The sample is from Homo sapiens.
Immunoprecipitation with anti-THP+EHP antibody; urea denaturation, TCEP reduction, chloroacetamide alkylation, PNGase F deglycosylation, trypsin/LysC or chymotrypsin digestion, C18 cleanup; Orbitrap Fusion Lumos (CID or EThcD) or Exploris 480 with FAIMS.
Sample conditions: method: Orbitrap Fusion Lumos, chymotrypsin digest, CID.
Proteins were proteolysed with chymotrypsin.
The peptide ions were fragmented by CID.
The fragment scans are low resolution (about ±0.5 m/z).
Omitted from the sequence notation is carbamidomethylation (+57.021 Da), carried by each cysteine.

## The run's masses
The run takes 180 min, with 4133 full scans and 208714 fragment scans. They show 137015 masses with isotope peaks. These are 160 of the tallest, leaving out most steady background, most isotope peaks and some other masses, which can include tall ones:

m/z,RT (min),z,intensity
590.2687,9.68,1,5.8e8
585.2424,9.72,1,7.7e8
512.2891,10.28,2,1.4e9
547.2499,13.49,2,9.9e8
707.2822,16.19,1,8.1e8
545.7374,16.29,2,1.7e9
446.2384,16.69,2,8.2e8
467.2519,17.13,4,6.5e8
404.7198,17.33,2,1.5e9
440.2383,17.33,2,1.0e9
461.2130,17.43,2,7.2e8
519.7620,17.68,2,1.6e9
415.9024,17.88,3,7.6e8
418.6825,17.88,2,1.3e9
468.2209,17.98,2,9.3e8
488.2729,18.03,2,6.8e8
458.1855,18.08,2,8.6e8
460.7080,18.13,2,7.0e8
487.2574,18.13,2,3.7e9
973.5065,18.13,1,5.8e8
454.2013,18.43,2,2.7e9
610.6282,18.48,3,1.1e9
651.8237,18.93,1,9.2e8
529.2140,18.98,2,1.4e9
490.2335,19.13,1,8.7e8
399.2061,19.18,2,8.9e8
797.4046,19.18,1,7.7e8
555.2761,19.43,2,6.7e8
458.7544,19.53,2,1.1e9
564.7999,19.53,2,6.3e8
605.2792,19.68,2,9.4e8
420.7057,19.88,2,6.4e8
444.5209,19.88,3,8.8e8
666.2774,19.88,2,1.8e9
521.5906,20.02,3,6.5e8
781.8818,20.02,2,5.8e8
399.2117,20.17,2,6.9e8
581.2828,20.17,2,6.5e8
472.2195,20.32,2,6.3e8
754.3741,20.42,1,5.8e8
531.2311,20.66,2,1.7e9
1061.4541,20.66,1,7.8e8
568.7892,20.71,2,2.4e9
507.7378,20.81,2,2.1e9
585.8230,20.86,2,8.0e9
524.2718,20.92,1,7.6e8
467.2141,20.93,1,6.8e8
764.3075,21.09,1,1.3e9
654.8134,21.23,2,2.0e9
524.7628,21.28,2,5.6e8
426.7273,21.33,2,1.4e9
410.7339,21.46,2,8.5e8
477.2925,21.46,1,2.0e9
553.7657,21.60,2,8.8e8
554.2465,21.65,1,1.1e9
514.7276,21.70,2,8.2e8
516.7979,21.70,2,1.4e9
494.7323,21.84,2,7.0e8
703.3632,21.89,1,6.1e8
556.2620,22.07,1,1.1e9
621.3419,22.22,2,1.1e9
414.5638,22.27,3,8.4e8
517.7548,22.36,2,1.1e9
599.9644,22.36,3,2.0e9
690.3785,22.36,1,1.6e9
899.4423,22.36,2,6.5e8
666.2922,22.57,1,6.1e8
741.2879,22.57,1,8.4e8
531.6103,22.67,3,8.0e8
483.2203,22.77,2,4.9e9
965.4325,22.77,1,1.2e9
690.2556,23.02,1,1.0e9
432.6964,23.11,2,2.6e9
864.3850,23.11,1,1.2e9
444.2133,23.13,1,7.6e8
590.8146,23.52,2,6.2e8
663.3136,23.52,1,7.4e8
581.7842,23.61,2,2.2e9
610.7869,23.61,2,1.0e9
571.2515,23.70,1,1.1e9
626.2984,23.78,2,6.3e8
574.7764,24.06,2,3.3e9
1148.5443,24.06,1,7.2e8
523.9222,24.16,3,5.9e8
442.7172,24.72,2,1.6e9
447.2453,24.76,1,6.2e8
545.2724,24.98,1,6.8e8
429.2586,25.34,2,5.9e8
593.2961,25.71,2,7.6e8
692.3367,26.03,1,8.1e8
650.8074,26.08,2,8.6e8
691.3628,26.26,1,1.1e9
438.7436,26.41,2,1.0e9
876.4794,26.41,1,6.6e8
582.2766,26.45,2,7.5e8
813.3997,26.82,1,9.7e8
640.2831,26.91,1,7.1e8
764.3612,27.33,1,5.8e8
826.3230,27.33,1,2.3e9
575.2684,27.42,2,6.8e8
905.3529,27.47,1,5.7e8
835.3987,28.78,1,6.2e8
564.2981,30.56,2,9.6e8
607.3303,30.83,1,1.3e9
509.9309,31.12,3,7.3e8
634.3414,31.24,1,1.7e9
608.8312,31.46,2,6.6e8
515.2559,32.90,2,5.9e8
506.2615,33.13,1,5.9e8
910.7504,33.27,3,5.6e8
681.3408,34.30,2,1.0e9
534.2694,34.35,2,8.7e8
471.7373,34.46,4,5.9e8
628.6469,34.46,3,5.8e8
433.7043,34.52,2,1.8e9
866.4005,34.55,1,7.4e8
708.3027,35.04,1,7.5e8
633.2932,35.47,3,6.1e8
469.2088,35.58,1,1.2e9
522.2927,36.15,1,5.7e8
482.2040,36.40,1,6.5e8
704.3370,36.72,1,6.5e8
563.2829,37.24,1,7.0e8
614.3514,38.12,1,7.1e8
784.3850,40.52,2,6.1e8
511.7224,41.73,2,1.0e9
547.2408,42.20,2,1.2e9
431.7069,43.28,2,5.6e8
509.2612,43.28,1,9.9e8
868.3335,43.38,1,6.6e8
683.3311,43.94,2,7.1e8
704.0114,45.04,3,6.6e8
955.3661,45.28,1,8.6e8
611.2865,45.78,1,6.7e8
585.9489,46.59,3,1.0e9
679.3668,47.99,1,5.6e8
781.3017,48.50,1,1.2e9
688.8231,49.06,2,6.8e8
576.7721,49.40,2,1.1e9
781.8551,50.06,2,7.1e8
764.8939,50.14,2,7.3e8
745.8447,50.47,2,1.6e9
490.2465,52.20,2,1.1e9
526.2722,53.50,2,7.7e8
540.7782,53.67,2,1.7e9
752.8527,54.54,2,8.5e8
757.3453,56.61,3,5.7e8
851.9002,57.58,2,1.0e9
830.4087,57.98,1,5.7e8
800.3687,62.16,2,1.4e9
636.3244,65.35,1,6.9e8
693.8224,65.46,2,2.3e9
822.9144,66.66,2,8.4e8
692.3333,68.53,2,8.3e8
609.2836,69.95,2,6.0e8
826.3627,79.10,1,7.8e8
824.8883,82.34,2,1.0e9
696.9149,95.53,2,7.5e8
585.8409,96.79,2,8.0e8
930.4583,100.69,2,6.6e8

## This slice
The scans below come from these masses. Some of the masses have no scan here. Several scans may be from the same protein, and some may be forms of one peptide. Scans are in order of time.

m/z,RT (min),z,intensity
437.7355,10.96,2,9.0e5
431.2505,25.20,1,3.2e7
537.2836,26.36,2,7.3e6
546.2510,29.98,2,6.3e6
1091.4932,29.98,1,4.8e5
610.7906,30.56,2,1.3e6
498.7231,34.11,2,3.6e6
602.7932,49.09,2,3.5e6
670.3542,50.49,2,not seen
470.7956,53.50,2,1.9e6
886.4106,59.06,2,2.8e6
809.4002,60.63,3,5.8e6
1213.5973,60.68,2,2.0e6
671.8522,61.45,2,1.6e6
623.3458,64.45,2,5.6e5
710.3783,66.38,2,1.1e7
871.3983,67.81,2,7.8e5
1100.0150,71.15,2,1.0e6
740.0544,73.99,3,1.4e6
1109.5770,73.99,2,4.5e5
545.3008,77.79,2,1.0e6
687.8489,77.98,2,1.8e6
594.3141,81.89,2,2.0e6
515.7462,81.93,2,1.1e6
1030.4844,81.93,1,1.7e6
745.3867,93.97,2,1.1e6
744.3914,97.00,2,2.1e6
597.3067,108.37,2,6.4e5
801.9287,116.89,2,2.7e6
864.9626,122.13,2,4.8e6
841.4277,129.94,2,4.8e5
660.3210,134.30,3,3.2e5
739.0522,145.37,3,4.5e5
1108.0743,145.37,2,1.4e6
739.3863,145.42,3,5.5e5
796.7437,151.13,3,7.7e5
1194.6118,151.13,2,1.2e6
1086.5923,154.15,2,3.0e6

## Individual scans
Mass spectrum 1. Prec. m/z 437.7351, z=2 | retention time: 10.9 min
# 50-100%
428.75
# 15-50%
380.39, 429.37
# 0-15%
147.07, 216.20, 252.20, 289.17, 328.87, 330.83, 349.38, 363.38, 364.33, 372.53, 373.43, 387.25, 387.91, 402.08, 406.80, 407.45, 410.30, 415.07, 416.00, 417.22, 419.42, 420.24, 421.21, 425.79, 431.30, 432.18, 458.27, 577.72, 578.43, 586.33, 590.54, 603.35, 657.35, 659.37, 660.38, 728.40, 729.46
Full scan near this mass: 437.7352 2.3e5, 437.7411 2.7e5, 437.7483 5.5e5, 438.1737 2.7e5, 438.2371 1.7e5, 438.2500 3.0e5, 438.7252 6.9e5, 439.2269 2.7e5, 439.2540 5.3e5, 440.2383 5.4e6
Top candidate: SKELQAAQ
How sure: confident
Source protein: Apolipoprotein E (APOE, P02649)
Ions assigned: 147.07 is y1; 289.17 is y3; 417.22 is y4; 659.37 is y6; 216.20 is b2; 458.27 is b4; 586.33 is b5; 657.35 is b6; 728.40 is b7; 428.75 is parent-18^2+; 729.46 is b7 iso1

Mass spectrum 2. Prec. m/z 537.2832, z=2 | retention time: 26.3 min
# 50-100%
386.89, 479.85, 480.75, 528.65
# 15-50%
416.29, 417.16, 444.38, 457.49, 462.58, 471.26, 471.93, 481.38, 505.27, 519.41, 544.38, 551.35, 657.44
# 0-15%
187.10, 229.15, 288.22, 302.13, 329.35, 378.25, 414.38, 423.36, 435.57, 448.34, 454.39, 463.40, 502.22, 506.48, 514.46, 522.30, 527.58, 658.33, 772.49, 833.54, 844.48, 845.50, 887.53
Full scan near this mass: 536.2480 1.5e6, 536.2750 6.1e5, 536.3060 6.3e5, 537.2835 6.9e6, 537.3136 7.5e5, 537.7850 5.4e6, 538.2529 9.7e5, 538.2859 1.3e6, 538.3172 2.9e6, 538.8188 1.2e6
Top candidate: DADDLQKRL
How sure: confident
Source protein: Apolipoprotein E (APOE, P02649)
Ions assigned: 288.22 is y2; 416.29 is y3; 544.38 is y4; 657.44 is y5; 329.35 is y5^2+; 772.49 is y6; 386.89 is y6^2+; 887.53 is y7; 444.38 is y7^2+; 479.85 is y8^2+; 187.10 is b2; 302.13 is b3; 417.16 is b4; 658.33 is b6; 471.93 is b8^2+; 502.22 is a5; 528.65 is parent-18^2+

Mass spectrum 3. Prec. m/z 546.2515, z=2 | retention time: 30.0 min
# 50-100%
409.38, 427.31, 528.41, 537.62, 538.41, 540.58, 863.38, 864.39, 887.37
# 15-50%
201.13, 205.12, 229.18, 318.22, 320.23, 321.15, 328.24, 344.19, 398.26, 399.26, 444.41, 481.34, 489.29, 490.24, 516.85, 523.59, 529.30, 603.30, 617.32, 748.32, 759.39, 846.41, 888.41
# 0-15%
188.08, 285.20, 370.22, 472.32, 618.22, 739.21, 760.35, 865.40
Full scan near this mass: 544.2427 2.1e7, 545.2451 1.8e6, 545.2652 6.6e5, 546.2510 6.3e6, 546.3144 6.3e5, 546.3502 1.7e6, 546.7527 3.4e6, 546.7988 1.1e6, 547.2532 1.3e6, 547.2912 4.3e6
Top candidate: VEDMQRQW
How sure: confident
Source protein: Apolipoprotein E (APOE, P02649)
Ions assigned: 205.12 is y1; 489.29 is y3; 617.32 is y4; 748.32 is y5; 863.38 is y6; 229.18 is b2; 344.19 is b3; 603.30 is b5; 759.39 is b6; 887.37 is b7; 444.41 is b7^2+; 188.08 is y1-17; 472.32 is y3-17; 846.41 is y6-17; 201.13 is a2; 537.62 is parent-18^2+; 864.39 is y6 iso1; 888.41 is b7 iso1

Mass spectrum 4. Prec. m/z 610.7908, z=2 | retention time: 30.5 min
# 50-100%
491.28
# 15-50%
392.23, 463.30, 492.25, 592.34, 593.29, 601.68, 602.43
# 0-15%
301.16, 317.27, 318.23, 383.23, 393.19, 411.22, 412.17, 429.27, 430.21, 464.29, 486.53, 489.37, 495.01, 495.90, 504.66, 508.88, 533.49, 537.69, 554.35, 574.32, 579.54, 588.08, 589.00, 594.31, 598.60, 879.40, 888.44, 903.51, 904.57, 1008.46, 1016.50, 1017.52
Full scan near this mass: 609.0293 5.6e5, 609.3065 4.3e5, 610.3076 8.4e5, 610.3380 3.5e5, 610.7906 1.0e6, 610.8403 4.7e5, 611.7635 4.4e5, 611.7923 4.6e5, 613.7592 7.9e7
Compared with scan 3, this peptide measures about 129.08 Da heavier. Recurring here: scan 3's y3. Moved by the same mass, divided by the ion's charge: that scan's b6 to 888.44 (b7 here), b7 to 1016.50 (b8 here), b7^2+ to 508.88 (b8^2+ here).
Top candidate: LVEDM[Oxidation]QRQW
How sure: confident
Source protein: Apolipoprotein E (APOE, P02649)
Ions assigned: 489.37 is y3; 879.40 is y6; 1008.46 is y7; 504.66 is y7^2+; 554.35 is y8^2+; 888.44 is b7; 1016.50 is b8; 508.88 is b8^2+; 429.27 is a4; 601.68 is parent-18^2+; 1017.52 is b8 iso1

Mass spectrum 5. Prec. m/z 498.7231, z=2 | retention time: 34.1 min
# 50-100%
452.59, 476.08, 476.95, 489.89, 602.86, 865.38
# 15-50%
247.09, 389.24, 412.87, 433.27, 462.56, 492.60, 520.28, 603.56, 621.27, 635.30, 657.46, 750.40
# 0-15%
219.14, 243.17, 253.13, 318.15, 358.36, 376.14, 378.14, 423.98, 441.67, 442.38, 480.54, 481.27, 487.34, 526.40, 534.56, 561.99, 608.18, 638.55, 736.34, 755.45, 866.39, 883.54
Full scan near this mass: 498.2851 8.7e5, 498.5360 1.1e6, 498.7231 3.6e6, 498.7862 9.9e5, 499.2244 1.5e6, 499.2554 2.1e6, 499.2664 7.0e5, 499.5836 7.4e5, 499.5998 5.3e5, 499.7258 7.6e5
Top candidate: MDETMKEL
How sure: confident
Source protein: Apolipoprotein E (APOE, P02649)
Ions assigned: 389.24 is y3; 520.28 is y4; 621.27 is y5; 750.40 is y6; 865.38 is y7; 247.09 is b2; 376.14 is b3; 608.18 is b5; 736.34 is b6; 243.17 is y2-18; 219.14 is a2; 433.27 is y7^2+ or b7^2+; 489.89 is parent-18^2+; 866.39 is y7 iso1

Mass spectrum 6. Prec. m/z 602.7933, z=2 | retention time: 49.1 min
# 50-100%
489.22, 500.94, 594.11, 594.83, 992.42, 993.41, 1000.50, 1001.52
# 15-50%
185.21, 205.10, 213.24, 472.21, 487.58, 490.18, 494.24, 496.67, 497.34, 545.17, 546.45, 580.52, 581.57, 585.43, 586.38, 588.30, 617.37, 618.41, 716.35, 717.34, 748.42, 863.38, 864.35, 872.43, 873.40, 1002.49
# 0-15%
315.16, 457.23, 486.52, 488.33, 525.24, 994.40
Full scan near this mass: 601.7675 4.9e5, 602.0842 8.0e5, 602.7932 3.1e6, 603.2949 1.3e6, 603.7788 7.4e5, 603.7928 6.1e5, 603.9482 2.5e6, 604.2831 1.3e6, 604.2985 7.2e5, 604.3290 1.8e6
Against scan 4, the neutral mass is about 15.99 Da lighter. Recurring here: that scan's y3. Moved by the same mass, divided by the ion's charge: scan 4's b7 to 872.43, b8 to 1000.50, b8^2+ to 500.94, y6 to 863.38, y7 to 992.42.
Top candidate: LVEDMQRQW
How sure: confident
Source protein: Apolipoprotein E (APOE, P02649)
Ions assigned: 205.10 is y1; 489.22 is y3; 617.37 is y4; 748.42 is y5; 863.38 is y6; 992.42 is y7; 496.67 is y7^2+; 546.45 is y8^2+; 213.24 is b2; 457.23 is b4; 588.30 is b5; 716.35 is b6; 872.43 is b7; 1000.50 is b8; 500.94 is b8^2+; 315.16 is y2-18; 472.21 is y3-17; 185.21 is a2; 594.11 is parent-18^2+; 618.41 is y4 iso1; 873.40 is b7 iso1

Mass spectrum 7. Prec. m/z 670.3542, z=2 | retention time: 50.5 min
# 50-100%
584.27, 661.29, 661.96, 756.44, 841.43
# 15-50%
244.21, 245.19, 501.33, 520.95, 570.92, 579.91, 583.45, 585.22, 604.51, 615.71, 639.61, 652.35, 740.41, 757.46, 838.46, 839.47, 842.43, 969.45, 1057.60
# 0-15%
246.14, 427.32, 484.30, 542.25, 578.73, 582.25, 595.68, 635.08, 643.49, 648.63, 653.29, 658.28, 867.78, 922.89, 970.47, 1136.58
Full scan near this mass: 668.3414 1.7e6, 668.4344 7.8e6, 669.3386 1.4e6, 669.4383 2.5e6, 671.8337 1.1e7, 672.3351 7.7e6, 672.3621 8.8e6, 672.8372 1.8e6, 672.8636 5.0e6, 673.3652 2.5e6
Top candidate: VGTIQTRPGFTY
How sure: confident
Source protein: Protocadherin Fat 4 (FAT4, Q6V0I7)
Ions assigned: 584.27 is y5; 740.41 is y6; 841.43 is y7; 969.45 is y8; 542.25 is y9^2+; 756.44 is b7; 427.32 is b8^2+; 1057.60 is b10; 579.91 is b11^2+; 582.25 is b6-18; 583.45 is y10-18^2+ or b6-17; 661.29 is parent-18^2+; 585.22 is y5 iso1; 757.46 is b7 iso1; 842.43 is y7 iso1; 970.47 is y8 iso1

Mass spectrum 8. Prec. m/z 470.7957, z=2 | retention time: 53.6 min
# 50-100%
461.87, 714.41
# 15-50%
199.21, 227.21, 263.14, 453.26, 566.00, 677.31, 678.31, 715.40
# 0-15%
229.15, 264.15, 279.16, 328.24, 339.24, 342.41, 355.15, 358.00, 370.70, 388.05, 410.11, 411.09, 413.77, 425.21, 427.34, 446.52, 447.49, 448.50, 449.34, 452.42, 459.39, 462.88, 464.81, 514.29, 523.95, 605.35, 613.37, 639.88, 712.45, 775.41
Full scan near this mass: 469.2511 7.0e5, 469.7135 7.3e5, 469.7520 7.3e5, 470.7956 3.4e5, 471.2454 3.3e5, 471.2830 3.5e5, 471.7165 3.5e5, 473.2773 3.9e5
Top candidate: LITVREPL
How sure: confident
Source protein: Protocadherin Fat 4 (FAT4, Q6V0I7)
Ions assigned: 229.15 is y2; 514.29 is y4; 613.37 is y5; 714.41 is y6; 227.21 is b2; 328.24 is b3; 427.34 is b4; 712.45 is b6; 199.21 is a2; 461.87 is parent-18^2+; 715.40 is y6 iso1

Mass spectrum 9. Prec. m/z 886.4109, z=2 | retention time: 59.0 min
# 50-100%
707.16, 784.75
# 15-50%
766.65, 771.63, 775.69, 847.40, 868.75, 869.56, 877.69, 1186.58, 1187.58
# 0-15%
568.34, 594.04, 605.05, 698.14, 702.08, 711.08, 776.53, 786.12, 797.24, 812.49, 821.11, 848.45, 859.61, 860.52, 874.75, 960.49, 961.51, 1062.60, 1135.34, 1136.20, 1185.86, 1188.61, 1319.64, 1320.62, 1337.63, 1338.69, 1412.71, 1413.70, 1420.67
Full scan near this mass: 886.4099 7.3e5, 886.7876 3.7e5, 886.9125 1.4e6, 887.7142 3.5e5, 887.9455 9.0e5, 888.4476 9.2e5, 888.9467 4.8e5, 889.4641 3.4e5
Top candidate: ETEPEPELRQQTEW
How sure: confident
Source protein: Apolipoprotein E (APOE, P02649)
Ions assigned: 847.40 is y6; 960.49 is y7; 1186.58 is y9; 594.04 is y9^2+; 1412.71 is y11; 707.16 is y11^2+; 771.63 is y12^2+; 812.49 is b7; 1337.63 is b11; 784.75 is b13^2+; 568.34 is b5-18; 1319.64 is b11-18; 1420.67 is b12-18; 877.69 is parent-18^2+; 848.45 is y6 iso1; 961.51 is y7 iso1; 1187.58 is y9 iso1

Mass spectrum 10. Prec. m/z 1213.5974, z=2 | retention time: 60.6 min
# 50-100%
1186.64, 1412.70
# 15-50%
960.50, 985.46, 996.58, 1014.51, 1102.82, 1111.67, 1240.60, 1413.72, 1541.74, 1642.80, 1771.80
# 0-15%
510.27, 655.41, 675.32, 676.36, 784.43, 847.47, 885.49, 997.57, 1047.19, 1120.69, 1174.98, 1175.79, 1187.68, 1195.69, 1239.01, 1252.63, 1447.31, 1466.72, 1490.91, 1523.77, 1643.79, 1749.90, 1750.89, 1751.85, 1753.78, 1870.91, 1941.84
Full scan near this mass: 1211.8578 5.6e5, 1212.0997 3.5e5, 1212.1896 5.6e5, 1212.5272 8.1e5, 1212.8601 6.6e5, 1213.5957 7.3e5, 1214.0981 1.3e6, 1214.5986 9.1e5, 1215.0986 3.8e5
Against scan 9, the neutral mass is about 654.37 Da heavier. Recurring here: scan 9's y6, y7, y9 and y11. Shifted by that mass: that scan's b7 to 1466.72 (b13 here).
Top candidate: KVEQAVETEPEPELRQQTEW
How sure: confident
Source protein: Apolipoprotein E (APOE, P02649)
Ions assigned: 847.47 is y6; 960.50 is y7; 1186.64 is y9; 1412.70 is y11; 1541.74 is y12; 1642.80 is y13; 1771.80 is y14; 1870.91 is y15; 1941.84 is y16; 655.41 is b6; 784.43 is b7; 885.49 is b8; 1014.51 is b9; 1111.67 is b10; 1240.60 is b11; 1466.72 is b13; 1047.19 is b18^2+; 1523.77 is y12-18; 1753.78 is y14-18; 996.58 is b9-18 or b17^2+; 1187.68 is y9 iso1; 1413.72 is y11 iso1; 1643.79 is y13 iso1

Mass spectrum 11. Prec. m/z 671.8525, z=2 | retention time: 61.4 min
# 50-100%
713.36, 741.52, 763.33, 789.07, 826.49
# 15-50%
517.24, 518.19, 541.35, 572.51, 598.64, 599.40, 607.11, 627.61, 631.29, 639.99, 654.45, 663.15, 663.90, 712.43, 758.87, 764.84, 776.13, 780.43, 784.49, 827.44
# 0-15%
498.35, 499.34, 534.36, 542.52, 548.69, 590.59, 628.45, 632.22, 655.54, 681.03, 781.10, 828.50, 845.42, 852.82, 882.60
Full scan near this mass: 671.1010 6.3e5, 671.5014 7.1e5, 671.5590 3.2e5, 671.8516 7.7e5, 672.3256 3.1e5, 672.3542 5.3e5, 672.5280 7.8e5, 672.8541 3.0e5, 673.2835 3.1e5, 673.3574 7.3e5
Top candidate: RLDITLNPSGEGA
How sure: confident
Source protein: Protocadherin Fat 4 (FAT4, Q6V0I7)
Ions assigned: 517.24 is y6; 631.29 is y7; 845.42 is y9; 498.35 is b4; 599.40 is b5; 712.43 is b6; 826.49 is b7; 663.15 is parent-18^2+; 518.19 is y6 iso1; 632.22 is y7 iso1

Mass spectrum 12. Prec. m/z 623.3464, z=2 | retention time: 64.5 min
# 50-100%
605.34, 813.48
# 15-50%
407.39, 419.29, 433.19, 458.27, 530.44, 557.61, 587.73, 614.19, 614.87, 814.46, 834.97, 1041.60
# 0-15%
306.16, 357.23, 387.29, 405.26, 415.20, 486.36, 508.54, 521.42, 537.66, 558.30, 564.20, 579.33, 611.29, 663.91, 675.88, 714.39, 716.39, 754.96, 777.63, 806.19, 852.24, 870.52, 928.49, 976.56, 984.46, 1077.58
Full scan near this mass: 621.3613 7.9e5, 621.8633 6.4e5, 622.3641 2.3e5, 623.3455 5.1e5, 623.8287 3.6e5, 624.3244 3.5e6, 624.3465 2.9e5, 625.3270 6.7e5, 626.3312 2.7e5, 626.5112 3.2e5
Top candidate: APTYPTEVRVL
How sure: confident
Source protein: Protocadherin Fat 4 (FAT4, Q6V0I7)
Ions assigned: 387.29 is y3; 486.36 is y4; 716.39 is y6; 813.48 is y7; 407.39 is y7^2+; 976.56 is y8; 1077.58 is y9; 433.19 is b4; 415.20 is b4-18; 405.26 is a4; 530.44 is y9-18^2+ or b5; 614.19 is parent-18^2+; 814.46 is y7 iso1

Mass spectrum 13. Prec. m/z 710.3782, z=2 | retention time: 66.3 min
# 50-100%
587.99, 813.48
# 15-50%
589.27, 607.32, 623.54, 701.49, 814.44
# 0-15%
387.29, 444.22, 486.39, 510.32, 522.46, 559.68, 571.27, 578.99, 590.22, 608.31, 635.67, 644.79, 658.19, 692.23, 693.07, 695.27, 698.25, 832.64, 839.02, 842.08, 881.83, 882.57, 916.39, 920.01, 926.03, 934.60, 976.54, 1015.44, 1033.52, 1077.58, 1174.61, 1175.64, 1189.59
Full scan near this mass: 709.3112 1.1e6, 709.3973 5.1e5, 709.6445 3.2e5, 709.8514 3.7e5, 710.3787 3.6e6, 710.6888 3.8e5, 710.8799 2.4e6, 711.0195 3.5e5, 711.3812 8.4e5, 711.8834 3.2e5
Relative to scan 12, this peptide measures about 174.06 Da heavier. Shared peaks include scan 12's y3, y4, y7, y8 and y9. Shifted by that mass: that scan's b4 to 607.32 (b6 here).
Top candidate: SSAPTYPTEVRVL
How sure: confident
Source protein: Protocadherin Fat 4 (FAT4, Q6V0I7)
Ions assigned: 387.29 is y3; 486.39 is y4; 813.48 is y7; 976.54 is y8; 1077.58 is y9; 1174.61 is y10; 587.99 is y10^2+; 623.54 is y11^2+; 444.22 is b5; 607.32 is b6; 934.60 is b9; 1033.52 is b10; 1189.59 is b11; 644.79 is b12^2+; 578.99 is y10-18^2+; 589.27 is b6-18; 916.39 is b9-18; 1015.44 is b10-18; 701.49 is parent-18^2+; 590.22 is b6-18 iso1; 608.31 is b6 iso1; 814.44 is y7 iso1; 1175.64 is y10 iso1

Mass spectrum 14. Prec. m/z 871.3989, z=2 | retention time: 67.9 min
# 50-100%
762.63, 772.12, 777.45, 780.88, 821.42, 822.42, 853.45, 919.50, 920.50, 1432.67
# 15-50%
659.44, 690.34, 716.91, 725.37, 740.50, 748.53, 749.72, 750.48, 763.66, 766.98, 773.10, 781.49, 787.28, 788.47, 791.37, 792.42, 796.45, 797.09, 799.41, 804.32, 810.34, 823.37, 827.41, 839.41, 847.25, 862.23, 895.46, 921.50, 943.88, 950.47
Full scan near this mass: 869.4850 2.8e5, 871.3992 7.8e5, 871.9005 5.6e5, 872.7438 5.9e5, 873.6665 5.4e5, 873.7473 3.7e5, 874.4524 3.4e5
Top candidate: LGADM[Oxidation]EDVCGRLVQY
How sure: likely
Source protein: Apolipoprotein E (APOE, P02649), if the peptide is right
Ions assigned: 895.46 is y7; 748.53 is b7; 847.25 is b8; 1432.67 is b13; 716.91 is b13^2+; 780.88 is b14^2+; 862.23 is parent-18^2+

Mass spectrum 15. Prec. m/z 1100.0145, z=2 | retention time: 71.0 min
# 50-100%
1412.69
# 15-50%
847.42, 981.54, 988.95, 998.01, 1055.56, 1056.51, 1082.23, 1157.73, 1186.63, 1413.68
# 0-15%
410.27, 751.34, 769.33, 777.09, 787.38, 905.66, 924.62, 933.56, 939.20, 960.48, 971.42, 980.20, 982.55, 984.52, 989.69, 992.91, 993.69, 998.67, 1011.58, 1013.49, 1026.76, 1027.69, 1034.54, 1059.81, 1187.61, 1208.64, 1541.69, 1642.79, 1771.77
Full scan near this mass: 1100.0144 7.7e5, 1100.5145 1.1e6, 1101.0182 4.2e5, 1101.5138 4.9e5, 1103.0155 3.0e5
Compared with scan 10, the neutral mass is about 227.17 Da lighter. The peaks in common include scan 10's y6, y7, y9, y11, y12, y13 and y14. Moved by the same mass, divided by the ion's charge: scan 10's b9 to 787.38 (b7 here), b11 to 1013.49 (b9 here), b18^2+ to 933.56 (b16^2+ here).
Top candidate: EQAVETEPEPELRQQTEW
How sure: confident
Source protein: Apolipoprotein E (APOE, P02649)
Ions assigned: 847.42 is y6; 960.48 is y7; 1186.63 is y9; 1412.69 is y11; 1541.69 is y12; 1642.79 is y13; 1771.77 is y14; 971.42 is y16^2+; 787.38 is b7; 1013.49 is b9; 933.56 is b16^2+; 998.01 is b17^2+; 410.27 is b4-18; 769.33 is b7-18; 1187.61 is y9 iso1; 1413.68 is y11 iso1

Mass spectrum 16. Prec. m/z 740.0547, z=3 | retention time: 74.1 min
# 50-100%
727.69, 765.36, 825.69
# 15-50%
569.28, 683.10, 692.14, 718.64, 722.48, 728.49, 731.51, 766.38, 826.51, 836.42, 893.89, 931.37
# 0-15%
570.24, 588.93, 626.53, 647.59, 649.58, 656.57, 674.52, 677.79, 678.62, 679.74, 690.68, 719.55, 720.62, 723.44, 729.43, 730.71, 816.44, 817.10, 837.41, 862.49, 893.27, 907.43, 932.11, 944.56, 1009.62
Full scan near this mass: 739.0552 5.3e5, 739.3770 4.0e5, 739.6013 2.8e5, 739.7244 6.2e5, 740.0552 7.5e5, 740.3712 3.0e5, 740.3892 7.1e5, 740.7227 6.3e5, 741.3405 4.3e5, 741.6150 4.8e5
Top candidate: AGLVEKVQAAVGTSAAPVPSDNH
How sure: probable
Source protein: Apolipoprotein E (APOE, P02649)
Ions assigned: 569.28 is y5; 765.36 is y7; 836.42 is y8; 907.43 is y9; 626.53 is y13^2+; 656.57 is b14^2+; 692.14 is b15^2+; 727.69 is b16^2+; 825.69 is b18^2+; 683.10 is b15-18^2+; 718.64 is b16-18^2+; 816.44 is b18-18^2+; 570.24 is y5 iso1; 766.38 is y7 iso1; 837.41 is y8 iso1

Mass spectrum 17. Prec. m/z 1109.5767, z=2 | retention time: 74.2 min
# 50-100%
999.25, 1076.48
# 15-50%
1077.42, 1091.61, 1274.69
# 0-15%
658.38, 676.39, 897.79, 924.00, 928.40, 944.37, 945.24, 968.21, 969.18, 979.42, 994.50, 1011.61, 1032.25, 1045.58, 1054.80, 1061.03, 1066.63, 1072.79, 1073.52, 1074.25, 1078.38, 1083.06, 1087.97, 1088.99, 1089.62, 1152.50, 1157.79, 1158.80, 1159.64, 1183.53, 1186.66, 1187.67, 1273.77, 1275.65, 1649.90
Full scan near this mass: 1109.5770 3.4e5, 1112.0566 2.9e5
Top candidate: AGLVEKVQAAVGTSAAPVPSDNH
How sure: probable
Source protein: Apolipoprotein E (APOE, P02649)
Ions assigned: 994.50 is y10; 1152.50 is y12; 1045.58 is y21^2+; 1074.25 is y22^2+; 1066.63 is b11; 1649.90 is b18

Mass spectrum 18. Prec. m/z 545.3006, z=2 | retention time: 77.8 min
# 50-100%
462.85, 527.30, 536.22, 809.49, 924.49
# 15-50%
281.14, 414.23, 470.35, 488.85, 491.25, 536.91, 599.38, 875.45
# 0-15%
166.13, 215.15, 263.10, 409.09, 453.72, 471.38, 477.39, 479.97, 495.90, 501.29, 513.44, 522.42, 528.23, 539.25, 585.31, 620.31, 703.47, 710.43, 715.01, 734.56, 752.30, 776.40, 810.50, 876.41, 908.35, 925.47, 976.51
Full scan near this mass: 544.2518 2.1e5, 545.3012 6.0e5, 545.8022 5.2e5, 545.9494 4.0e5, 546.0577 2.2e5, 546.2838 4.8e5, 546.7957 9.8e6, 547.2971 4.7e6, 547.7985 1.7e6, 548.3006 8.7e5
Top candidate: ITVREPLDF
How sure: confident
Source protein: Protocadherin Fat 4 (FAT4, Q6V0I7)
Ions assigned: 166.13 is y1; 281.14 is y2; 491.25 is y4; 620.31 is y5; 776.40 is y6; 875.45 is y7; 976.51 is y8; 488.85 is y8^2+; 215.15 is b2; 470.35 is b4; 599.38 is b5; 809.49 is b7; 924.49 is b8; 462.85 is b8^2+; 263.10 is y2-18; 536.22 is parent-18^2+; 810.50 is b7 iso1; 876.41 is y7 iso1; 925.47 is b8 iso1

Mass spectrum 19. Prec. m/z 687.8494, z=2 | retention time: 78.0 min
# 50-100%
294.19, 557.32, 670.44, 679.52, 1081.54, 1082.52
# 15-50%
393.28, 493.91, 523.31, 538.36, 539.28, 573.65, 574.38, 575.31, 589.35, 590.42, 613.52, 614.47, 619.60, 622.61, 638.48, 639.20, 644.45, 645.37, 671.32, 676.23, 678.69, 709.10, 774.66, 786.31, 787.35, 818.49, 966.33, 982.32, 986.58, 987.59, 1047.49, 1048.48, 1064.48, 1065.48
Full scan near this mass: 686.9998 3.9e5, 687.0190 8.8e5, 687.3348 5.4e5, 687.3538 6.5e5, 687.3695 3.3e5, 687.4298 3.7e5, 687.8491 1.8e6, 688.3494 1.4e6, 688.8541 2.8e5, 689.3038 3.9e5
Top candidate: LDVNDNDPVVKF
How sure: confident
Source protein: Protocadherin Fat 4 (FAT4, Q6V0I7)
Ions assigned: 294.19 is y2; 393.28 is y3; 589.35 is y5; 818.49 is y7; 1047.49 is y9; 557.32 is b5; 671.32 is b6; 786.31 is b7; 982.32 is b9; 1081.54 is b10; 539.28 is b5-18; 1064.48 is b10-17; 678.69 is parent-18^2+; 590.42 is y5 iso1; 787.35 is b7 iso1; 1048.48 is y9 iso1; 1065.48 is b10-17 iso1; 1082.52 is b10 iso1

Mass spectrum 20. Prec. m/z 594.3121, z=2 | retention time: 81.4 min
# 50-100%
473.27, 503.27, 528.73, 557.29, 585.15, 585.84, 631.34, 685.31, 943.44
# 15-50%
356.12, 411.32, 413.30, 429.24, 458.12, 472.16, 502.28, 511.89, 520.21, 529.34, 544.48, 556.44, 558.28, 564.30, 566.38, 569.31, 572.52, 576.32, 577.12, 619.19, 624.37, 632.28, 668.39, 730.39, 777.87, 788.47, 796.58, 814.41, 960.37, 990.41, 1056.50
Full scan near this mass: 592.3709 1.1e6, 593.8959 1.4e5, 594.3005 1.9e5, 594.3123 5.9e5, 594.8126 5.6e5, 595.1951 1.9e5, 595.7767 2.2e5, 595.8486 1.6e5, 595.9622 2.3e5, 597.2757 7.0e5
Top candidate: LSEQVQEELL
How sure: confident
Source protein: Apolipoprotein E (APOE, P02649)
Ions assigned: 503.27 is y4; 631.34 is y5; 730.39 is y6; 458.12 is b4; 557.29 is b5; 685.31 is b6; 814.41 is b7; 943.44 is b8; 1056.50 is b9; 356.12 is y3-18; 585.15 is parent-18^2+; 558.28 is b5 iso1; 632.28 is y5 iso1

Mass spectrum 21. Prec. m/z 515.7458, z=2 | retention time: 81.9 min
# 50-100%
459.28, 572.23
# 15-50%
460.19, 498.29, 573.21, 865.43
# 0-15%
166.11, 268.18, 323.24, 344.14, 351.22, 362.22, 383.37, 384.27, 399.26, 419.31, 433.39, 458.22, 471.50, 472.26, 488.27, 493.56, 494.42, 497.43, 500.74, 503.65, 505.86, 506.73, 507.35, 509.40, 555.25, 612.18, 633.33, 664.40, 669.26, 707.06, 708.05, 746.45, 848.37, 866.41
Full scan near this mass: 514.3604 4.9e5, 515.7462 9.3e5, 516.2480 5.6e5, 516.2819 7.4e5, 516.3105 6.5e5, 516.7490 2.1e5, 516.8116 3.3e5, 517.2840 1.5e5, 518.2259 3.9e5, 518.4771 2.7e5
Top candidate: DINDNPPVF
How sure: probable
Source protein: Protocadherin Fat 4 (FAT4, Q6V0I7) (or a close relative)
Ions assigned: 166.11 is y1; 362.22 is y3; 459.28 is y4; 458.22 is b4; 572.23 is b5; 669.26 is b6; 865.43 is b8; 344.14 is y3-18; 555.25 is b5-17; 848.37 is b8-17; 460.19 is y4 iso1; 573.21 is b5 iso1; 866.41 is b8 iso1

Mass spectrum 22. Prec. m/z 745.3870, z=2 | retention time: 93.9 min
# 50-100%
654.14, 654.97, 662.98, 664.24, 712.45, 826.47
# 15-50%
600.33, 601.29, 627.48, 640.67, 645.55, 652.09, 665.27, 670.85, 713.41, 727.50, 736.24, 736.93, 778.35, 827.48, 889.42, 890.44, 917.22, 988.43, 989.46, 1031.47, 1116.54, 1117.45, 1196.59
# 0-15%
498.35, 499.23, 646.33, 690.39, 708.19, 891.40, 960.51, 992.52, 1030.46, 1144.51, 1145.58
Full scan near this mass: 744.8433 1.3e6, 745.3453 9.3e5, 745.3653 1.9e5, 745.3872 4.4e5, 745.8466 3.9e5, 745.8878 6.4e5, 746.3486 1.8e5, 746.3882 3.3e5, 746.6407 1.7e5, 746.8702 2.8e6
Compared with scan 11, the neutral mass is about 147.07 Da heavier. The peaks in common include that scan's b4, b6 and b7. Shifted by that mass: that scan's y6 to 664.24 (y7 here), y7 to 778.35 (y8 here).
Top candidate: RLDITLNPSGEGAF
How sure: confident
Source protein: Protocadherin Fat 4 (FAT4, Q6V0I7)
Ions assigned: 664.24 is y7; 778.35 is y8; 498.35 is b4; 712.45 is b6; 826.47 is b7; 1196.59 is b11; 627.48 is b12^2+; 662.98 is b13^2+; 992.52 is y10 or b9-18; 736.24 is parent-18^2+; 665.27 is y7 iso1; 713.41 is b6 iso1; 827.48 is b7 iso1

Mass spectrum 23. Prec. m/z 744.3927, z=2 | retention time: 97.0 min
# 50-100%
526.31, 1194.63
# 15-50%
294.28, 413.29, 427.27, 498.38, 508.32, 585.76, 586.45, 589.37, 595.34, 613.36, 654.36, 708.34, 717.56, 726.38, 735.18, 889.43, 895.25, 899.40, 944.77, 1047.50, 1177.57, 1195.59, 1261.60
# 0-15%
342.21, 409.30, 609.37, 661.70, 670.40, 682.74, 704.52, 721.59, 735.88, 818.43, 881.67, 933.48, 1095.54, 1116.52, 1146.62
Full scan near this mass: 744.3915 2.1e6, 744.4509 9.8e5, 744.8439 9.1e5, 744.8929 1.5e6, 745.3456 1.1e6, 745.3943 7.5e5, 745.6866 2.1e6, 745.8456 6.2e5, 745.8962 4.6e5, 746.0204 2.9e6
Relative to scan 19, this peptide measures about 113.09 Da heavier. The peaks in common include scan 19's y2, y5, y7 and y9. Moved by the same mass: that scan's b5 to 670.40 (b6 here), b7 to 899.40 (b8 here), b9 to 1095.54 (b10 here), b10 to 1194.63 (b11 here).
Top candidate: LLDVNDNDPVVKF
How sure: confident
Source protein: Protocadherin Fat 4 (FAT4, Q6V0I7)
Ions assigned: 294.28 is y2; 589.37 is y5; 704.52 is y6; 818.43 is y7; 933.48 is y8; 1047.50 is y9; 1146.62 is y10; 1261.60 is y11; 342.21 is b3; 670.40 is b6; 899.40 is b8; 1095.54 is b10; 1194.63 is b11; 1177.57 is b11-17; 413.29 is a4; 1195.59 is b11 iso1

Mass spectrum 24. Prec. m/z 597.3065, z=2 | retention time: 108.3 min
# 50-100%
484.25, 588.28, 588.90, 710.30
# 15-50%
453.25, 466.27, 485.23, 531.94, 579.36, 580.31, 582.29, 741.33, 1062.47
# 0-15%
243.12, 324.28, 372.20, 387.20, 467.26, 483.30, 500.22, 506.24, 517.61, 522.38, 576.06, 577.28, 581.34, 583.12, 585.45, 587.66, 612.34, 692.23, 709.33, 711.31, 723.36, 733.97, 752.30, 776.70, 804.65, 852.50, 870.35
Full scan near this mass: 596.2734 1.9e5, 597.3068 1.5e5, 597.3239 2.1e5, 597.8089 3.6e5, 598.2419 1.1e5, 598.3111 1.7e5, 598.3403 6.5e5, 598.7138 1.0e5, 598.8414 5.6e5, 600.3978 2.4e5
Top candidate: [Gln->pyro-Glu]-QVLEEQPPGTL
How sure: confident
Source protein: Protocadherin Fat 4 (FAT4, Q6V0I7)
Ions assigned: 387.20 is y4; 484.25 is y5; 612.34 is y6; 741.33 is y7; 870.35 is y8; 324.28 is b3; 453.25 is b4; 582.29 is b5; 710.30 is b6; 1062.47 is b10; 723.36 is y7-18; 852.50 is y8-18; 692.23 is b6-18; 588.28 is parent-18^2+; 485.23 is y5 iso1; 583.12 is b5 iso1; 711.31 is b6 iso1

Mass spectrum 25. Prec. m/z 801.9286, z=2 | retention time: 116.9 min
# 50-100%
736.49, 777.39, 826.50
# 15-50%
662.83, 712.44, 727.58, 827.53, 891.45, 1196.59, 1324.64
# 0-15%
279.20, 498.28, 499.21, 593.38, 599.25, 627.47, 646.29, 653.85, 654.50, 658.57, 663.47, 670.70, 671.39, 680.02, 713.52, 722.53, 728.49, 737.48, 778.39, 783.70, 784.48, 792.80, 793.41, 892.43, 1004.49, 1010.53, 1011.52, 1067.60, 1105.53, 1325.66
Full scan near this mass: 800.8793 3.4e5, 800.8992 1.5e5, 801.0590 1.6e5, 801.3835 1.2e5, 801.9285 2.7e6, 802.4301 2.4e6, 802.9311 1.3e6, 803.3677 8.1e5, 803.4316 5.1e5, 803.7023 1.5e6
Against scan 22, the neutral mass is about 113.08 Da heavier. Recurring here: that scan's b4, b6, b7, b11, b12^2+ and b13^2+. Moved by the same mass: scan 22's y7 to 777.39 (y8 here), y8 to 891.45 (y9 here).
Top candidate: RLDITLNPSGEGAFL
How sure: confident
Source protein: Protocadherin Fat 4 (FAT4, Q6V0I7)
Ions assigned: 279.20 is y2; 593.38 is y6; 777.39 is y8; 891.45 is y9; 1004.49 is y10; 1105.53 is y11; 498.28 is b4; 599.25 is b5; 712.44 is b6; 826.50 is b7; 1010.53 is b9; 1067.60 is b10; 1196.59 is b11; 627.47 is b12^2+; 1324.64 is b13; 662.83 is b13^2+; 736.49 is b14^2+; 792.80 is parent-18^2+; 713.52 is b6 iso1; 778.39 is y8 iso1; 827.53 is b7 iso1; 892.43 is y9 iso1; 1011.52 is b9 iso1; 1325.66 is b13 iso1

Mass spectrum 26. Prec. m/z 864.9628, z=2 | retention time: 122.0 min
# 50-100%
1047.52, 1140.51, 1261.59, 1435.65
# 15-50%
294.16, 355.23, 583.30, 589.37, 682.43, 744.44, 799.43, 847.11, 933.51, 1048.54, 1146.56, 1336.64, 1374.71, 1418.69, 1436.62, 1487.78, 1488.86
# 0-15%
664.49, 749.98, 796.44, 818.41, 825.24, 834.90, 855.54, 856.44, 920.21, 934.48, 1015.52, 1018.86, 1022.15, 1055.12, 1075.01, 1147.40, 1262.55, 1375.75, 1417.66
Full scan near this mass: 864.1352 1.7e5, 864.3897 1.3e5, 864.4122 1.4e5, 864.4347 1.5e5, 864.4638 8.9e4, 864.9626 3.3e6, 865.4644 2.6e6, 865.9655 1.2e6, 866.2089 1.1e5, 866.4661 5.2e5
Relative to scan 23, the neutral mass is about 241.14 Da heavier. Recurring here: scan 23's y2, y5, y7, y8, y9, y10 and y11. Moved by the same mass: that scan's b3 to 583.30 (b5 here), b8 to 1140.51 (b10 here), b10 to 1336.64 (b12 here), b11 to 1435.65 (b13 here).
Top candidate: IQLLDVNDNDPVVKF
How sure: confident
Source protein: Protocadherin Fat 4 (FAT4, Q6V0I7)
Ions assigned: 294.16 is y2; 589.37 is y5; 818.41 is y7; 933.51 is y8; 1047.52 is y9; 1146.56 is y10; 1261.59 is y11; 1374.71 is y12; 1487.78 is y13; 744.44 is y13^2+; 355.23 is b3; 583.30 is b5; 682.43 is b6; 796.44 is b7; 1140.51 is b10; 1336.64 is b12; 1435.65 is b13; 799.43 is y14-18^2+; 664.49 is b6-18; 1417.66 is b13-18; 1418.69 is b13-17; 934.48 is y8 iso1; 1048.54 is y9 iso1; 1147.40 is y10 iso1; 1262.55 is y11 iso1; 1375.75 is y12 iso1; 1436.62 is b13 iso1; 1488.86 is y13 iso1

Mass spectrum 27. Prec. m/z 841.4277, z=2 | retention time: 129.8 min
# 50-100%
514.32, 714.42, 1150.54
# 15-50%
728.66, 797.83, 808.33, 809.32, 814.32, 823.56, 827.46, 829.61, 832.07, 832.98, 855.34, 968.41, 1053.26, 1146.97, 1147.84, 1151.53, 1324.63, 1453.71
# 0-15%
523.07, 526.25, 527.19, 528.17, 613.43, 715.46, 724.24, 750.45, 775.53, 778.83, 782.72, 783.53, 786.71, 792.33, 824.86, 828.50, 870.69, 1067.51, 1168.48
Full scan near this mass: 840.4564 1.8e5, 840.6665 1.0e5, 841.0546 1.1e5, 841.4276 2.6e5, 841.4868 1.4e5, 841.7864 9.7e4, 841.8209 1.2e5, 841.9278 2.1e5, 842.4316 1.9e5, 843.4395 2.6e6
Against scan 8, the neutral mass is about 741.26 Da heavier. Recurring here: scan 8's y4, y5 and y6. Shifted by that mass: scan 8's b2 to 968.41 (b9 here), b4 to 1168.48 (b11 here), b6 to 1453.71 (b13 here).
Top candidate: [Gln->pyro-Glu]-QMDPETGLITVREPL
How sure: confident
Source protein: Protocadherin Fat 4 (FAT4, Q6V0I7)
Ions assigned: 514.32 is y4; 613.43 is y5; 714.42 is y6; 827.46 is y7; 855.34 is b8; 968.41 is b9; 1168.48 is b11; 1324.63 is b12; 1453.71 is b13; 724.24 is b7-18; 1150.54 is b11-18; 832.07 is parent-18^2+; 715.46 is y6 iso1; 828.50 is y7 iso1

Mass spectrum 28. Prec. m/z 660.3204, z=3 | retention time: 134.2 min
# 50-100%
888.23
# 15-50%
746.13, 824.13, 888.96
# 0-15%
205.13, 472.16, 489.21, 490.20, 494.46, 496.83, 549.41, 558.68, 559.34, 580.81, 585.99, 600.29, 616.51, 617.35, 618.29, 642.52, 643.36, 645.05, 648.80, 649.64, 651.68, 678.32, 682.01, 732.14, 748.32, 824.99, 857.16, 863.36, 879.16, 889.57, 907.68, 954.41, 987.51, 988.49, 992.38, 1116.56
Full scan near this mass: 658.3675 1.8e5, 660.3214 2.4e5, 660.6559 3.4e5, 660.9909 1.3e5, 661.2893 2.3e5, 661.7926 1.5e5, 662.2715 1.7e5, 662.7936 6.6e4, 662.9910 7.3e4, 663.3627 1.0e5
Relative to scan 6, this peptide measures about 774.37 Da heavier. The peaks in common include that scan's y1, y3, y5, y6, y7 and y7^2+. Shifted by that mass, divided by the ion's charge: scan 6's b2 to 987.51 (b8 here), b8^2+ to 888.23 (b14^2+ here).
Top candidate: KSWFEPLVEDMQRQW
How sure: confident
Source protein: Apolipoprotein E (APOE, P02649)
Ions assigned: 205.13 is y1; 489.21 is y3; 748.32 is y5; 863.36 is y6; 992.38 is y7; 496.83 is y7^2+; 651.68 is y10^2+; 549.41 is b4; 678.32 is b5; 987.51 is b8; 494.46 is b8^2+; 1116.56 is b9; 558.68 is b9^2+; 616.51 is b10^2+; 682.01 is b11^2+; 746.13 is b12^2+; 824.13 is b13^2+; 888.23 is b14^2+; 600.29 is y4-17; 490.20 is y3 iso1; 988.49 is b8 iso1

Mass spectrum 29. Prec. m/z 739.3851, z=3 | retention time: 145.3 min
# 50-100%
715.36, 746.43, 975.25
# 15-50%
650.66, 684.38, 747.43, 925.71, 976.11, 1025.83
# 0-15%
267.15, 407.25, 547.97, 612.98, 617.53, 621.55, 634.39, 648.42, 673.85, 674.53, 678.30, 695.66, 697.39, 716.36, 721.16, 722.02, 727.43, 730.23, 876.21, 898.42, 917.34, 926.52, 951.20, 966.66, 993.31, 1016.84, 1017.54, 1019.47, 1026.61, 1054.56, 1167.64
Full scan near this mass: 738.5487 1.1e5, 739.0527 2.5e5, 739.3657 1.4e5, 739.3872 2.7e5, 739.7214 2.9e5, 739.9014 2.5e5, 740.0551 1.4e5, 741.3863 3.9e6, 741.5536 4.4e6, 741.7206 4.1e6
Top candidate: VRDLNDNAPVFPDPSIVVTF picked at isotope +1
How sure: probable
Source protein: Protocadherin Fat 4 (FAT4, Q6V0I7)
Ions assigned: 267.15 is y2; 898.42 is b8; 547.97 is b10^2+; 621.55 is b11^2+; 727.43 is b13^2+; 876.21 is b16^2+; 925.71 is b17^2+; 975.25 is b18^2+; 1025.83 is b19^2+

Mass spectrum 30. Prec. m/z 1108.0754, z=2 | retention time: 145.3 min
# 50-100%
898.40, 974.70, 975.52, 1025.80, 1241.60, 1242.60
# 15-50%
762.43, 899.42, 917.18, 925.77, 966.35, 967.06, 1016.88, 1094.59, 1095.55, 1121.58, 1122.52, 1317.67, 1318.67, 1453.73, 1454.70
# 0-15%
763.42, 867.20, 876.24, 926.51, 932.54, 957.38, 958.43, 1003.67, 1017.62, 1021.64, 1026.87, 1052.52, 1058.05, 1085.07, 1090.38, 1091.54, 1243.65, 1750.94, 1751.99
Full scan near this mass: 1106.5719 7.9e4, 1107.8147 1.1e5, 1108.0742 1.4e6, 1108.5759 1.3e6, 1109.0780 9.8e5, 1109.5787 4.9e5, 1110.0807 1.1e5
Top candidate: VRDLNDNAPVFPDPSIVVTF
How sure: probable
Source protein: Protocadherin Fat 4 (FAT4, Q6V0I7)
Ions assigned: 762.43 is y7; 974.70 is y9; 1121.58 is y10; 1317.67 is y12; 898.40 is b8; 1094.59 is b10; 1241.60 is b11; 1453.73 is b13; 1750.94 is b16; 925.77 is b17^2+; 1025.80 is b19^2+; 763.42 is y7 iso1; 899.42 is b8 iso1; 1122.52 is y10 iso1; 1242.60 is b11 iso1; 1318.67 is y12 iso1; 1454.70 is b13 iso1; 1751.99 is b16 iso1

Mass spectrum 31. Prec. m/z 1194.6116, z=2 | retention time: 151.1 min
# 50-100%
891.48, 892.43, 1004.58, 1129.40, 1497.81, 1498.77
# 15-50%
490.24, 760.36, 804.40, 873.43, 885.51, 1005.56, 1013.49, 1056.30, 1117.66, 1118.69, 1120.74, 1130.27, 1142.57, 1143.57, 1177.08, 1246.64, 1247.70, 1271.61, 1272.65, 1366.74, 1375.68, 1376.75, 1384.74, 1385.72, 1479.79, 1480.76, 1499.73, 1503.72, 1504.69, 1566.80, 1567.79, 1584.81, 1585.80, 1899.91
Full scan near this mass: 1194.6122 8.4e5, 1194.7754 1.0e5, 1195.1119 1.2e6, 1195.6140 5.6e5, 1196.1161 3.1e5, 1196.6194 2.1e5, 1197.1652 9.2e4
Top candidate: VQTLSEQVQEELLSSQVTQEL
How sure: probable
Source protein: Apolipoprotein E (APOE, P02649)
Ions assigned: 490.24 is y4; 804.40 is y7; 891.48 is y8; 1004.58 is y9; 1117.66 is y10; 1246.64 is y11; 1375.68 is y12; 1503.72 is y13; 885.51 is b8; 1013.49 is b9; 1142.57 is b10; 1271.61 is b11; 1384.74 is b12; 1497.81 is b13; 1584.81 is b14; 873.43 is y8-18; 1366.74 is b12-18; 1479.79 is b13-18; 1480.76 is b13-17; 1566.80 is b14-18; 892.43 is y8 iso1; 1005.56 is y9 iso1; 1118.69 is y10 iso1; 1143.57 is b10 iso1; 1247.70 is y11 iso1; 1272.65 is b11 iso1; 1376.75 is y12 iso1; 1385.72 is b12 iso1; 1498.77 is b13 iso1; 1504.69 is y13 iso1

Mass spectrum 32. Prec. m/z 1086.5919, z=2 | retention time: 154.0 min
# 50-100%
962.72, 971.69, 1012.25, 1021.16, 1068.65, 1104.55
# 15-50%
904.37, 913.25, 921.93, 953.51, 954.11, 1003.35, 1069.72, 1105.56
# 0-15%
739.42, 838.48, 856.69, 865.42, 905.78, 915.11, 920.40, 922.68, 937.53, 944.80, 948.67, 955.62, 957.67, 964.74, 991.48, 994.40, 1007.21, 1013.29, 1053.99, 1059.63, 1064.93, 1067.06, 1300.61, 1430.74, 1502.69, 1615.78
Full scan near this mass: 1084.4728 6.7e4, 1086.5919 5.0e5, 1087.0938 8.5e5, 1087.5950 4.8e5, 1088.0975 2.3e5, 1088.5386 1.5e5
Top candidate: TTSTIDRESLPSDVINLVVL
How sure: probable
Source protein: Protocadherin Fat 4 (FAT4, Q6V0I7)
Ions assigned: 1068.65 is y10; 904.37 is b8; 991.48 is b9; 1104.55 is b10; 1502.69 is b14; 1615.78 is b15; 865.42 is b16^2+; 921.93 is b17^2+; 1021.16 is b19^2+; 953.51 is y9-18; 971.69 is y9 or b18^2+; 1069.72 is y10 iso1; 1105.56 is b10 iso1

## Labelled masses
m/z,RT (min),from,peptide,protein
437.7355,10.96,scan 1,SKELQAAQ,APOE
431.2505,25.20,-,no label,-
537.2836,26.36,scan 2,DADDLQKRL,APOE
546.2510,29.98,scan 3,VEDMQRQW,APOE
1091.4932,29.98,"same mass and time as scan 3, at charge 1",VEDMQRQW,APOE
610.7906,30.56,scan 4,LVEDM[Oxidation]QRQW,APOE
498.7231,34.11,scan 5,MDETMKEL,APOE
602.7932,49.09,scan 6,LVEDMQRQW,APOE
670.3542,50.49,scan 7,VGTIQTRPGFTY,FAT4
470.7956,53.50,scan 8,LITVREPL,FAT4
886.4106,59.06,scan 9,ETEPEPELRQQTEW,APOE
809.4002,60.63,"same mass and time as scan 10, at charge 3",KVEQAVETEPEPELRQQTEW,APOE
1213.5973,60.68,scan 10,KVEQAVETEPEPELRQQTEW,APOE
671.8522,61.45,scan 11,RLDITLNPSGEGA,FAT4
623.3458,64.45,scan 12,APTYPTEVRVL,FAT4
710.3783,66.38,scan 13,SSAPTYPTEVRVL,FAT4
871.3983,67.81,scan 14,LGADM[Oxidation]EDVCGRLVQY (uncertain),"APOE, if the peptide is right"
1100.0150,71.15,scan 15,EQAVETEPEPELRQQTEW,APOE
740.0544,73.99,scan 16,AGLVEKVQAAVGTSAAPVPSDNH,APOE
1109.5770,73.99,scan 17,AGLVEKVQAAVGTSAAPVPSDNH,APOE
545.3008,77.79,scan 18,ITVREPLDF,FAT4
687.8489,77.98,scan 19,LDVNDNDPVVKF,FAT4
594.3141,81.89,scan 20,LSEQVQEELL,APOE
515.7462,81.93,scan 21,DINDNPPVF,FAT4 (or a close relative)
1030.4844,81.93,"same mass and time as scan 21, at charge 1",DINDNPPVF,FAT4 (or a close relative)
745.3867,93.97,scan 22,RLDITLNPSGEGAF,FAT4
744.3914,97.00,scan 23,LLDVNDNDPVVKF,FAT4
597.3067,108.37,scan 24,[Gln->pyro-Glu]-QVLEEQPPGTL,FAT4
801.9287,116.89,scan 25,RLDITLNPSGEGAFL,FAT4
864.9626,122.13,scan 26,IQLLDVNDNDPVVKF,FAT4
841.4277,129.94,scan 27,[Gln->pyro-Glu]-QMDPETGLITVREPL,FAT4
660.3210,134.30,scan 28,KSWFEPLVEDMQRQW,APOE
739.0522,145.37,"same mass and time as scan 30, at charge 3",VRDLNDNAPVFPDPSIVVTF,FAT4
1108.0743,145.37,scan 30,VRDLNDNAPVFPDPSIVVTF,FAT4
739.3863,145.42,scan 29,VRDLNDNAPVFPDPSIVVTF picked at isotope +1,FAT4
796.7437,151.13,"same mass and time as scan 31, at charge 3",VQTLSEQVQEELLSSQVTQEL,APOE
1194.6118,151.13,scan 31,VQTLSEQVQEELLSSQVTQEL,APOE
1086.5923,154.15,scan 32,TTSTIDRESLPSDVINLVVL,FAT4

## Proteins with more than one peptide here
- Scans 1, 2, 3, 4, 5, 6, 9, 10, 15, 16, 17, 20, 28 and 31: 12 peptides of Apolipoprotein E (APOE, P02649). These scans cover residues 19-38, 58-78, 82-89, 112-119, 169-177 and 280-317 of its 317 residues. Scan 14 may belong here too.
- Scans 7, 8, 11, 12, 13, 18, 19, 21, 22, 23, 24, 25, 26, 27, 29, 30 and 32: 16 peptides of Protocadherin Fat 4 (FAT4, Q6V0I7). These scans cover residues 50-72, 92-144, 186-200, 242-250, 297-313 and 341-355 of its 4981 residues. 1 of the peptides could also come from a close relative.